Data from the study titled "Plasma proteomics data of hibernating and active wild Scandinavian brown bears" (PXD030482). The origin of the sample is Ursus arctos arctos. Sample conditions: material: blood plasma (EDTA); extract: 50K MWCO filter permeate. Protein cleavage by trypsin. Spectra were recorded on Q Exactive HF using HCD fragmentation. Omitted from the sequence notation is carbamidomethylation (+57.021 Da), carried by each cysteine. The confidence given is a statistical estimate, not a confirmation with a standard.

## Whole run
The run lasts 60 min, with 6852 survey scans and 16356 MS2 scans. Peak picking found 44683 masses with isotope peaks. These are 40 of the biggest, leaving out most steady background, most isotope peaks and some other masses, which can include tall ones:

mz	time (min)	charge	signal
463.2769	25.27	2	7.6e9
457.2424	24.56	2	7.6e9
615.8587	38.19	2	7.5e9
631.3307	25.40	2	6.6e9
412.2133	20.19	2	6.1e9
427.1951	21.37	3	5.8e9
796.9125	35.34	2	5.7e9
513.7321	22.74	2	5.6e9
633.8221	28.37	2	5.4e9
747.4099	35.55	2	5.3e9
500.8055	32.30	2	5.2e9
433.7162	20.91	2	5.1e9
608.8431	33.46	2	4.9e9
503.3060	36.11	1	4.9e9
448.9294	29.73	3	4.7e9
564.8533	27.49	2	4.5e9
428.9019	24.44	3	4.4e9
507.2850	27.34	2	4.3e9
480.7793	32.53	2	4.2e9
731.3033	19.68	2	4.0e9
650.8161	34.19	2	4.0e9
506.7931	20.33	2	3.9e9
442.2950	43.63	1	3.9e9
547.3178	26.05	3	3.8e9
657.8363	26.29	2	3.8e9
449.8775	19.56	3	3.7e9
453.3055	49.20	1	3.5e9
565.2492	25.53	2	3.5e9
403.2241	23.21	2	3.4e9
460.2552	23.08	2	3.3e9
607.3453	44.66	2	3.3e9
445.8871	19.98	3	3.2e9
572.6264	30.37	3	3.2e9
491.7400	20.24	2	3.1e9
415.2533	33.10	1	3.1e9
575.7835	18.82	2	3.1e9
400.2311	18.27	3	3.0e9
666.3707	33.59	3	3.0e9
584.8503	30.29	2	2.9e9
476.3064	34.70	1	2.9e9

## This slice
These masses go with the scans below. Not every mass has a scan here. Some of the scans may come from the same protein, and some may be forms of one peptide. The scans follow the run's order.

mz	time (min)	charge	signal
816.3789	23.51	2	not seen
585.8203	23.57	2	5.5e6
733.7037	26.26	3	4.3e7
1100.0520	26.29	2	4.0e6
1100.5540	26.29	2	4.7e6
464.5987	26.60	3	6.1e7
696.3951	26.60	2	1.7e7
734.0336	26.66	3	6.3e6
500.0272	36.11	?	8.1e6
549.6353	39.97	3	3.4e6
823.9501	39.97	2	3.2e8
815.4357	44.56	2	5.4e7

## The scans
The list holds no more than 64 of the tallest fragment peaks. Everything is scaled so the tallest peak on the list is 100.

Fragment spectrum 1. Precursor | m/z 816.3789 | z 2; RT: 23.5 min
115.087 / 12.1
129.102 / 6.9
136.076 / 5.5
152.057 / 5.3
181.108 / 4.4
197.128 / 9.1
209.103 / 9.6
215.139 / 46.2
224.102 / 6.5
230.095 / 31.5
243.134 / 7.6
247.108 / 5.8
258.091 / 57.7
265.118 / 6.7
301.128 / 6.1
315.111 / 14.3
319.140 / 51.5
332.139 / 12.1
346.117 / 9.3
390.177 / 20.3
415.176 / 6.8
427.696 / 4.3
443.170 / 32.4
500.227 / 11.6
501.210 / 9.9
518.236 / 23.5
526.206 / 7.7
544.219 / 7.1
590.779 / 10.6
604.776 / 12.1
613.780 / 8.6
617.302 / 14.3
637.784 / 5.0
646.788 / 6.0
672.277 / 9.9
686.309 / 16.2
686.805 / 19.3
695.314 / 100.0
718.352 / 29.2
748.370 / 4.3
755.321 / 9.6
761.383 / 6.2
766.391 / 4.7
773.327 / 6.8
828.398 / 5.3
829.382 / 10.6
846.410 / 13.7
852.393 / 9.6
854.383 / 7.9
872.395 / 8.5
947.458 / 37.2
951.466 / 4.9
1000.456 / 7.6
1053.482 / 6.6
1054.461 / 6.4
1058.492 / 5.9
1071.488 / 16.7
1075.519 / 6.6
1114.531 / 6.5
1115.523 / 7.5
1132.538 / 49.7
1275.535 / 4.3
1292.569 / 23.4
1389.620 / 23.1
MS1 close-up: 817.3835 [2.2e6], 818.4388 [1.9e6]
Interpreted peaks: 319.140 is y2 +HY; 390.177 is y3 +A; 518.236 is y4 +Q; 617.302 is y5 +V; 718.352 is y6 +T; 846.410 is y7 +Q; 947.458 is y8 +T; 1075.519 is y9 +Q; 1132.538 is y10 +G; 1292.569 is y11 +C; 646.788 is y11(2+); 1389.620 is y12 +P; 695.314 is y12(2+); 243.134 is b2 +EL; 301.128 is y2-H2O; 500.227 is y4-H2O; 501.210 is y4-NH3; 828.398 is y7-H2O; 829.382 is y7-NH3; 1058.492 is y9-NH3; 1275.535 is y11-NH3; 637.784 is y11-H2O(2+); 686.309 is y12-H2O(2+); 686.805 is y12-NH3(2+); 215.139 is a2; 181.108 is AH-CO internal; 209.103 is AH internal; 230.095 is PC-CO internal; 258.091 is PC internal; 315.111 is PCG internal; 346.117 is CGQ internal; 443.170 is PCGQ internal; 544.219 is PCGQT internal; 672.277 is PCGQTQ internal; 136.076 is imm. Y
Candidate peptides:
  ELPCGQTQTVQAHY	high, 99%
Protein: Alpha-2-macroglobulin (LOC103669158, A0A384CLK6, Ursus maritimus)

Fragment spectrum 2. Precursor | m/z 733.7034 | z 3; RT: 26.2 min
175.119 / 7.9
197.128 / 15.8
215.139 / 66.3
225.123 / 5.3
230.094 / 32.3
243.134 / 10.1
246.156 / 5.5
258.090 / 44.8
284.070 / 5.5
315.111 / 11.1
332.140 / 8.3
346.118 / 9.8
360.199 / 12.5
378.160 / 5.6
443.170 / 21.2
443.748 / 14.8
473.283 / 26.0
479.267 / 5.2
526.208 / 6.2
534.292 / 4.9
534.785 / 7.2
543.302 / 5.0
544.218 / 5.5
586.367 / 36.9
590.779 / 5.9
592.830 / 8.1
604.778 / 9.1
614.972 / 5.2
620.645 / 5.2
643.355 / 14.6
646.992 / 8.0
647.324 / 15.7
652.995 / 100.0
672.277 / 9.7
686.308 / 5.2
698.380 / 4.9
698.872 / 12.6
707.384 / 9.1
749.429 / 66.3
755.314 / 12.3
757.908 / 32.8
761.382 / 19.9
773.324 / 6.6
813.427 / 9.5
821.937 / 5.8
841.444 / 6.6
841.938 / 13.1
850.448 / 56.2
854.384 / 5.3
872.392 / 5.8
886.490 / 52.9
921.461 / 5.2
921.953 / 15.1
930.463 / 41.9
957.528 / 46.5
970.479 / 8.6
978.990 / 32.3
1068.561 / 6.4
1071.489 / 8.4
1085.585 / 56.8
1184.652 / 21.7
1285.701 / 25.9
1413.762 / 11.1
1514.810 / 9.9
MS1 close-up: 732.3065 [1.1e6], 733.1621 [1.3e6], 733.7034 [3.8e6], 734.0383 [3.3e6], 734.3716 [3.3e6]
Relative to scan 1, this peptide measures about 567.35 Da heavier. Shared peaks include that scan's b2. Shifted by that mass: scan 1's y2 to 886.490 (y7 here), y3 to 957.528 (y8 here), y4 to 1085.585 (y9 here), y5 to 1184.652 (y10 here), y6 to 1285.701 (y11 here).
Interpreted peaks: 175.119 is y1 +R; 246.156 is y2 +A; 360.199 is y3 +N; 473.283 is y4 +L; 586.367 is y5 +I; 749.429 is y6 +Y; 886.490 is y7 +H; 443.748 is y7(2+); 957.528 is y8 +A; 479.267 is y8(2+); 1085.585 is y9 +Q; 1184.652 is y10 +V; 592.830 is y10(2+); 1285.701 is y11 +T; 643.355 is y11(2+); 1413.762 is y12 +Q; 707.384 is y12(2+); 1514.810 is y13 +T; 757.908 is y13(2+); 821.937 is y14(2+) +Q; 850.448 is y15(2+) +G; 930.463 is y16(2+) +C; 620.645 is y16(3+); 978.990 is y17(2+) +P; 652.995 is y17(3+); 243.134 is b2 +EL; 1068.561 is y9-NH3; 534.785 is y9-NH3(2+); 698.380 is y12-H2O(2+); 698.872 is y12-NH3(2+); 813.427 is y14-NH3(2+); 841.444 is y15-H2O(2+); 841.938 is y15-NH3(2+); 921.461 is y16-H2O(2+); 921.953 is y16-NH3(2+); 970.479 is y17-NH3(2+); 225.123 is b2-H2O; 215.139 is a2; 230.094 is PC-CO internal; 258.090 is PC internal; 315.111 is PCG internal; 346.118 is CGQ internal; 443.170 is PCGQ internal; 544.218 is PCGQT internal; 672.277 is PCGQTQ internal
Candidate peptides:
  ELPCGQTQTVQAHYILNAR	high, 99%
Protein: Alpha-2-macroglobulin (LOC103669158, A0A384CLK6, Ursus maritimus)

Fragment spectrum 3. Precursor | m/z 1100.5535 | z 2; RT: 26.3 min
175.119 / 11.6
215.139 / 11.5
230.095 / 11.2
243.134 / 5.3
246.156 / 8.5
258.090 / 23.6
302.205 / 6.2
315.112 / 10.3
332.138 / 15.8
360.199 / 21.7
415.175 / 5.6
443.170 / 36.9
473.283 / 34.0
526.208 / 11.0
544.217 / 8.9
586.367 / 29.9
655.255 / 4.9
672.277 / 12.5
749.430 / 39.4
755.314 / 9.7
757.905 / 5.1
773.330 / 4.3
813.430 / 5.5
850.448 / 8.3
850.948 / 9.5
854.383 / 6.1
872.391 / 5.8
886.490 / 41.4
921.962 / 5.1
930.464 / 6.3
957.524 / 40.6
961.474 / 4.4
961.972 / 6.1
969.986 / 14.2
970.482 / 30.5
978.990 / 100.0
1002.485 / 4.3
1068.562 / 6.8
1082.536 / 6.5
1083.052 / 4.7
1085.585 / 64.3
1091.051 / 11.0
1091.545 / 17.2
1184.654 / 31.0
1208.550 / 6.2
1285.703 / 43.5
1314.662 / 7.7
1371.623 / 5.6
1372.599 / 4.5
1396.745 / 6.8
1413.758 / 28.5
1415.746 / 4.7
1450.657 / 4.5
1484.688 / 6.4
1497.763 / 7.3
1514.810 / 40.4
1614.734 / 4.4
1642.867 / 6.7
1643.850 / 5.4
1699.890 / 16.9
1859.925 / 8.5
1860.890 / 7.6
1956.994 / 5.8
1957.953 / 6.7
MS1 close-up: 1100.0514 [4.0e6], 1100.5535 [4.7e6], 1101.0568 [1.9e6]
Interpreted peaks: 175.119 is y1 +R; 246.156 is y2 +A; 360.199 is y3 +N; 473.283 is y4 +L; 586.367 is y5 +I; 749.430 is y6 +Y; 886.490 is y7 +H; 957.524 is y8 +A; 1085.585 is y9 +Q; 1184.654 is y10 +V; 1285.703 is y11 +T; 1413.758 is y12 +Q; 1514.810 is y13 +T; 757.905 is y13(2+); 1642.867 is y14 +Q; 1699.890 is y15 +G; 850.448 is y15(2+); 1859.925 is y16 +C; 930.464 is y16(2+); 978.990 is y17(2+) +P; 243.134 is b2 +EL; 1068.562 is y9-NH3; 1396.745 is y12-NH3; 813.430 is y14-NH3(2+); 969.986 is y17-H2O(2+); 970.482 is y17-NH3(2+); 215.139 is a2; 1091.051 is p-H2O(2+); 1091.545 is p-NH3(2+); 230.095 is PC-CO internal; 258.090 is PC internal; 315.112 is PCG internal; 443.170 is PCGQ internal; 544.217 is PCGQT internal; 672.277 is PCGQTQ internal; 850.948 is y15(2+) iso1
Candidate peptides:
  ELPCGQTQTVQAHYILNAR at M+1	high, 99%
Protein: Alpha-2-macroglobulin (LOC103669158, A0A384CLK6, Ursus maritimus)

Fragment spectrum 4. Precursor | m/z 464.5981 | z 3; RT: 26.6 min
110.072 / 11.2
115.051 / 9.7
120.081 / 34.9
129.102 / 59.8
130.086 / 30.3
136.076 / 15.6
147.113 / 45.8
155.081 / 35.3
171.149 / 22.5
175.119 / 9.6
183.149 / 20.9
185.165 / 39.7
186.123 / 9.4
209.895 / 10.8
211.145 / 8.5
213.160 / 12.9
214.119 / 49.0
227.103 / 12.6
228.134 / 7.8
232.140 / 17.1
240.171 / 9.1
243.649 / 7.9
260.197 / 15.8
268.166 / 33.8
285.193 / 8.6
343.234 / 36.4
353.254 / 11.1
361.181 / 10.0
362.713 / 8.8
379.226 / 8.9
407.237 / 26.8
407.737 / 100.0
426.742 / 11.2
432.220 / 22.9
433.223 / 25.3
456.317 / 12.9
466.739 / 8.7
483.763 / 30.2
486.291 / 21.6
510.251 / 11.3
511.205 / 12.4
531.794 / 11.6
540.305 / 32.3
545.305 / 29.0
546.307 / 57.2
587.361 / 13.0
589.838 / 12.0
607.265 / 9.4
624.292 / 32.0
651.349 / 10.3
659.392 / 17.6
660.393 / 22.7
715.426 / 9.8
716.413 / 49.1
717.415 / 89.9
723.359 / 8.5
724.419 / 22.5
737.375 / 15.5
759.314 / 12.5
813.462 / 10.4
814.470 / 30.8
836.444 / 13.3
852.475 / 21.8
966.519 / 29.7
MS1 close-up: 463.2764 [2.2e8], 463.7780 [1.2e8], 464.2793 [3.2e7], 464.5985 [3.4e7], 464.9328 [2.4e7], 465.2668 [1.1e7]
Interpreted peaks: 147.113 is y1 +K; 343.234 is y3 +PV; 456.317 is y4 +L; 587.361 is y5 +M; 724.419 is y6 +H; 362.713 is y6(2+); 852.475 is y8 +GA; 426.742 is y8(2+); 966.519 is y9 +N; 483.763 is y9(2+); 589.838 is y11(2+) +VL; 115.051 is b2 +GG; 214.119 is b3 +V; 129.102 is y1-H2O; 130.086 is y1-NH3; 531.794 is y10-NH3(2+); 651.349 is b8-NH3; 186.123 is a3; 110.072 is imm. H
Candidate peptides:
  GGVVLNGAHMLPVK	high, 99%
Protein: Alpha-2-macroglobulin (LOC103669158, A0A384CLK6, Ursus maritimus)

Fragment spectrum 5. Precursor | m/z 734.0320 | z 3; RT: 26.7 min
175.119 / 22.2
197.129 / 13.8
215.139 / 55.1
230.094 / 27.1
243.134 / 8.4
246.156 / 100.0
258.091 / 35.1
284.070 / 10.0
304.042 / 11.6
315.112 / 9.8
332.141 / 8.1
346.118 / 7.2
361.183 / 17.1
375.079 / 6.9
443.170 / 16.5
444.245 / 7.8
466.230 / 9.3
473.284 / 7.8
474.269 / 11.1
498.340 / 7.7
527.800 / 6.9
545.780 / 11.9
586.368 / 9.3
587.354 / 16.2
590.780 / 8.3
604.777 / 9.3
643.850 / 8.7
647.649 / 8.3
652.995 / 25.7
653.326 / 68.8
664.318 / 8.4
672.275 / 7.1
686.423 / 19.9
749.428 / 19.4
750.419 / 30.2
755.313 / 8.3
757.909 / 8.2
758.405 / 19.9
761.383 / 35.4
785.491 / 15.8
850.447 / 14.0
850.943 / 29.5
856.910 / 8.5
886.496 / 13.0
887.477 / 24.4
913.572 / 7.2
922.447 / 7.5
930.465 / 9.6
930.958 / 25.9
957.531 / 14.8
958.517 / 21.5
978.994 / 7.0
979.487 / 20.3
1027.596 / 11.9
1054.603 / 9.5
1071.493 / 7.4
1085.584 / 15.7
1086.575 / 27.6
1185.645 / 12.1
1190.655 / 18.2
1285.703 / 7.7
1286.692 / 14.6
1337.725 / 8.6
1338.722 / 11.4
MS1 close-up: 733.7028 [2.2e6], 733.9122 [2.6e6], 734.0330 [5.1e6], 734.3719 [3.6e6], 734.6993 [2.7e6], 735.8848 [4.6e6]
Compared with scan 2, this peptide measures about 0.99 Da heavier. Recurring here: scan 2's b2, y1 and y2. Shifted by that mass: that scan's y3 to 361.183, y4 to 474.269, y5 to 587.354, y6 to 750.419, y7 to 887.477.
Interpreted peaks: 175.119 is y1 +R; 246.156 is y2 +A; 361.183 is y3 +N(deam); 474.269 is y4 +L; 587.354 is y5 +I; 750.419 is y6 +Y; 887.477 is y7 +H; 444.245 is y7(2+); 958.517 is y8 +A; 1086.575 is y9 +Q; 1185.645 is y10 +V; 1286.692 is y11 +T; 643.850 is y11(2+); 758.405 is y13(2+) +TQ; 850.943 is y15(2+) +GQ; 930.958 is y16(2+) +C; 979.487 is y17(2+) +P; 653.326 is y17(3+); 243.134 is b2 +EL; 922.447 is y16-NH3(2+); 215.139 is a2; 258.091 is PC internal; 315.112 is PCG internal; 346.118 is CGQ internal; 443.170 is PCGQ internal
Candidate peptides:
  ELPCGQTQTVQAHYILN(deam)AR	high, 99%
Protein: Alpha-2-macroglobulin (LOC103669158, A0A384CLK6, Ursus maritimus)

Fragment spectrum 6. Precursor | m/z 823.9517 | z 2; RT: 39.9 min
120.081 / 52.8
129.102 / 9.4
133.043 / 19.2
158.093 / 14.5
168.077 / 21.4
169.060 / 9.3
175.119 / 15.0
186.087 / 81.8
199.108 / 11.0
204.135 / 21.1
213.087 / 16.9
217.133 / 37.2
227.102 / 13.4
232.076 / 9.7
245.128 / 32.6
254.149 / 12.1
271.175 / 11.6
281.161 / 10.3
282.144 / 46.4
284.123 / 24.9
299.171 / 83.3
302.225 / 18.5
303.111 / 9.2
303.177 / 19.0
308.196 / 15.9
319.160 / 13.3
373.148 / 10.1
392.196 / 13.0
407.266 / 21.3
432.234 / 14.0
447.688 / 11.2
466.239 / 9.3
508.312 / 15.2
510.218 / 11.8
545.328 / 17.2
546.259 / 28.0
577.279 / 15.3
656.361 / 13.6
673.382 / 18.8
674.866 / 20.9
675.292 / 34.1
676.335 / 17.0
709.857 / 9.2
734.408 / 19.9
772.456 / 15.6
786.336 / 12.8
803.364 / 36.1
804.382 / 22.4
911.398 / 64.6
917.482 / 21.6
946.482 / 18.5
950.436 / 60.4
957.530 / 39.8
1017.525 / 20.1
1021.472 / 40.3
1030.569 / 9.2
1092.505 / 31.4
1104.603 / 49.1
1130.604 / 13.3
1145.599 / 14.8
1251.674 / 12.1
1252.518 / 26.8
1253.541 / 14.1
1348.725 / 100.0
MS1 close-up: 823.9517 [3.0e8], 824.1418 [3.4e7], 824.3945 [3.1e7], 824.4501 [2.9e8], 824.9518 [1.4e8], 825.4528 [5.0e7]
Interpreted peaks: 204.135 is y2 +GK; 319.160 is y3 +D; 545.328 is y5 +LL; 673.382 is y6 +Q; 772.456 is y7 +V; 957.530 is y9 +GQ; 1104.603 is y10 +F; 1251.674 is y11 +F; 1348.725 is y12 +P; 674.866 is y12(2+); 186.087 is b2 +QG; 299.171 is b3 +I; 129.102 is y1-H2O; 656.361 is y6-NH3; 168.077 is b2-H2O; 169.060 is b2-NH3; 281.161 is b3-H2O; 282.144 is b3-NH3; 158.093 is a2; 271.175 is a3; 217.133 is PF-CO internal; 245.128 is PF internal; 392.196 is PFF internal; 577.279 is PFFGQ internal; 120.081 is imm. F
Candidate peptides:
  QGIPFFGQVQLLDGK	high, 99%
Protein: Alpha-2-macroglobulin (LOC103669158, A0A384CLK6, Ursus maritimus)
Probable co-eluting peptide: HKDDNPGFPPLVTPEPDALCAAFQENEQR/4 at m/z 823.89, with 175.119 is y1; 303.177 is y2; 546.259 is y4; 803.364 is y6; 911.398 is b8; 950.436 is y7; 1021.472 is y8; 1092.505 is y9

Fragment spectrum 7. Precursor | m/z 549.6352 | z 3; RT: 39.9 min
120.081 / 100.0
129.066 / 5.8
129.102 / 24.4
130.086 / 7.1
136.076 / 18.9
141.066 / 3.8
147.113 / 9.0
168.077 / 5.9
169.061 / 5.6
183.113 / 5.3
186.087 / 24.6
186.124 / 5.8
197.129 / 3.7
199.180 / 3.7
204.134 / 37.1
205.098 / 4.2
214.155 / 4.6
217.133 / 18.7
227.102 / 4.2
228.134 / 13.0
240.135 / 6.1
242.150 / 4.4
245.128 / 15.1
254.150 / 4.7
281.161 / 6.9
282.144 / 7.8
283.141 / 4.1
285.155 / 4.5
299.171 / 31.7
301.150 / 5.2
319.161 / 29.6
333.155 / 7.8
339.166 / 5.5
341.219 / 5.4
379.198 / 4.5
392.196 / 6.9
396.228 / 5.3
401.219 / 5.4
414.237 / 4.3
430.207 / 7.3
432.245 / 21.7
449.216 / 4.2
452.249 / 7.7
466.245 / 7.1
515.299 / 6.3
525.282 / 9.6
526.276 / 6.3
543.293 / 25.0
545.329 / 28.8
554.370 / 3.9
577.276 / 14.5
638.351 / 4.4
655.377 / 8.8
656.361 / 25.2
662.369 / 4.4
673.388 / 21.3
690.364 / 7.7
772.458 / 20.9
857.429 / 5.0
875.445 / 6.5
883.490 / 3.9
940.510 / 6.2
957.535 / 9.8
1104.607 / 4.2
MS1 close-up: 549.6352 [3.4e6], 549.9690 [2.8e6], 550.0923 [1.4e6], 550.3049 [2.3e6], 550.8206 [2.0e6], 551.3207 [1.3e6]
The same neutral mass as scan 6, at another charge and at about the same time. The peaks in common include scan 6's b3, y2, y3, y5, y6, y7, y9 and y10.
Interpreted peaks: 147.113 is y1 +K; 204.134 is y2 +G; 319.161 is y3 +D; 432.245 is y4 +L; 545.329 is y5 +L; 673.388 is y6 +Q; 772.458 is y7 +V; 957.535 is y9 +GQ; 1104.607 is y10 +F; 186.087 is b2 +QG; 299.171 is b3 +I; 396.228 is b4 +P; 543.293 is b5 +F; 690.364 is b6 +F; 875.445 is b8 +GQ; 129.102 is y1-H2O; 130.086 is y1-NH3; 186.124 is y2-H2O; 301.150 is y3-H2O; 414.237 is y4-H2O; 655.377 is y6-H2O; 656.361 is y6-NH3; 883.490 is y8-NH3; 940.510 is y9-NH3; 168.077 is b2-H2O; 169.061 is b2-NH3; 281.161 is b3-H2O; 282.144 is b3-NH3; 379.198 is b4-NH3; 525.282 is b5-H2O; 857.429 is b8-H2O; 515.299 is a5; 662.369 is a6; 205.098 is FG internal; 214.155 is QL-CO internal; 217.133 is PF-CO internal; 228.134 is QV internal; 242.150 is QL internal; 245.128 is PF internal; 285.155 is GQV internal; 333.155 is FGQ internal; 341.219 is VQL internal; 392.196 is PFF internal; 449.216 is PFFG internal; 577.276 is PFFGQ internal; 120.081 is imm. F
Candidate peptides:
  QGIPFFGQVQLLDGK	high, 99%
Protein: Alpha-2-macroglobulin (LOC103669158, A0A384CLK6, Ursus maritimus)

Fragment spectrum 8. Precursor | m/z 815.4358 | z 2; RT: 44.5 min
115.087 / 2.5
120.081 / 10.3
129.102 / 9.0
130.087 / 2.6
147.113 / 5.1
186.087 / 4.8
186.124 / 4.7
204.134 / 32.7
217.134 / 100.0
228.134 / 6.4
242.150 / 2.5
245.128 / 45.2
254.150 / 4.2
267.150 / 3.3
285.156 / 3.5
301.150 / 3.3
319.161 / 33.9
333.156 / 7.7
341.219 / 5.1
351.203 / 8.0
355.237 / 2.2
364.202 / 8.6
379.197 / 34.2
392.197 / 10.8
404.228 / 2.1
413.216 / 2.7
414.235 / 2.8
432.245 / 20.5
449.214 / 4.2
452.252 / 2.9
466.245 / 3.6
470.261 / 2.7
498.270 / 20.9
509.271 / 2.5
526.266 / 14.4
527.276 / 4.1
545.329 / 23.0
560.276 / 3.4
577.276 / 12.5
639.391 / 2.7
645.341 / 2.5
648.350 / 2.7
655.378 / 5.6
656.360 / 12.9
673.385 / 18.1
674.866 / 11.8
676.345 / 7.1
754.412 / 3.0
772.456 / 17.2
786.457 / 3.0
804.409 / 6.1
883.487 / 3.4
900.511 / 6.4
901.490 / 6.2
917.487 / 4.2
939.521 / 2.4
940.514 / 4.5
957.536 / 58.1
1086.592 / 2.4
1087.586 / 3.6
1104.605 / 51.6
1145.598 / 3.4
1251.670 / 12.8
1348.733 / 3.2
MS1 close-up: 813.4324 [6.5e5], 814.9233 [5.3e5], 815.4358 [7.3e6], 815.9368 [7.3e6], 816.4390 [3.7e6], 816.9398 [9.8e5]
Compared with scan 7, this peptide measures about 17.03 Da lighter. The peaks in common include that scan's y2, y3, y4, y5, y6, y7, y9 and y10. Shifted by that mass: that scan's b4 to 379.197, b5 to 526.266.
Interpreted peaks: 147.113 is y1 +K; 204.134 is y2 +G; 319.161 is y3 +D; 432.245 is y4 +L; 545.329 is y5 +L; 673.385 is y6 +Q; 772.456 is y7 +V; 900.511 is y8 +Q; 957.536 is y9 +G; 1104.605 is y10 +F; 1251.670 is y11 +F; 1348.733 is y12 +P; 674.866 is y12(2+); 379.197 is b4; 526.266 is b5 +F; 129.102 is y1-H2O; 130.087 is y1-NH3; 186.124 is y2-H2O; 301.150 is y3-H2O; 414.235 is y4-H2O; 655.378 is y6-H2O; 656.360 is y6-NH3; 883.487 is y8-NH3; 939.521 is y9-H2O; 940.514 is y9-NH3; 470.261 is y9-H2O(2+); 1086.592 is y10-H2O; 1087.586 is y10-NH3; 254.150 is a3; 351.203 is a4; 498.270 is a5; 186.087 is GQ internal; 217.134 is PF-CO internal; 228.134 is QV internal; 242.150 is QL internal; 245.128 is PF internal; 285.156 is GQV internal; 333.156 is FGQ internal; 341.219 is VQL internal; 392.197 is PFF internal; 413.216 is GQVQ internal; 577.276 is PFFGQ internal; 676.345 is PFFGQV internal; 120.081 is imm. F
Candidate peptides:
  (pyro)-QGIPFFGQVQLLDGK	high, 99%
Protein: Alpha-2-macroglobulin (LOC103669158, A0A384CLK6, Ursus maritimus)

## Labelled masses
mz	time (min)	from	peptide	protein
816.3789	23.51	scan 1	ELPCGQTQTVQAHY	Alpha-2-macroglobulin (A0A384CLK6)
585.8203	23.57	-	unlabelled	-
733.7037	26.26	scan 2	ELPCGQTQTVQAHYILNAR	Alpha-2-macroglobulin (A0A384CLK6)
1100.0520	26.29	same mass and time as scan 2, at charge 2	ELPCGQTQTVQAHYILNAR	Alpha-2-macroglobulin (A0A384CLK6)
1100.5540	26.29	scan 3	ELPCGQTQTVQAHYILNAR at M+1	Alpha-2-macroglobulin (A0A384CLK6)
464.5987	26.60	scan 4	GGVVLNGAHMLPVK	Alpha-2-macroglobulin (A0A384CLK6)
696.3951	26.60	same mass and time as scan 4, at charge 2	GGVVLNGAHMLPVK	Alpha-2-macroglobulin (A0A384CLK6)
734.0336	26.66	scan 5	ELPCGQTQTVQAHYILN(deam)AR	Alpha-2-macroglobulin (A0A384CLK6)
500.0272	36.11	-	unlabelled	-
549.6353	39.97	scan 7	QGIPFFGQVQLLDGK	Alpha-2-macroglobulin (A0A384CLK6)
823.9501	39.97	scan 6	QGIPFFGQVQLLDGK	Alpha-2-macroglobulin (A0A384CLK6)
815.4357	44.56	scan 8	(pyro)-QGIPFFGQVQLLDGK	Alpha-2-macroglobulin (A0A384CLK6)

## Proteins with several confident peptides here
- Scans 1, 2, 3, 4, 5, 6, 7 and 8: 4 peptides of Alpha-2-macroglobulin (LOC103669158, A0A384CLK6, Ursus maritimus). These scans cover residues 386-400, 492-510 and 528-541 of its 1500 residues.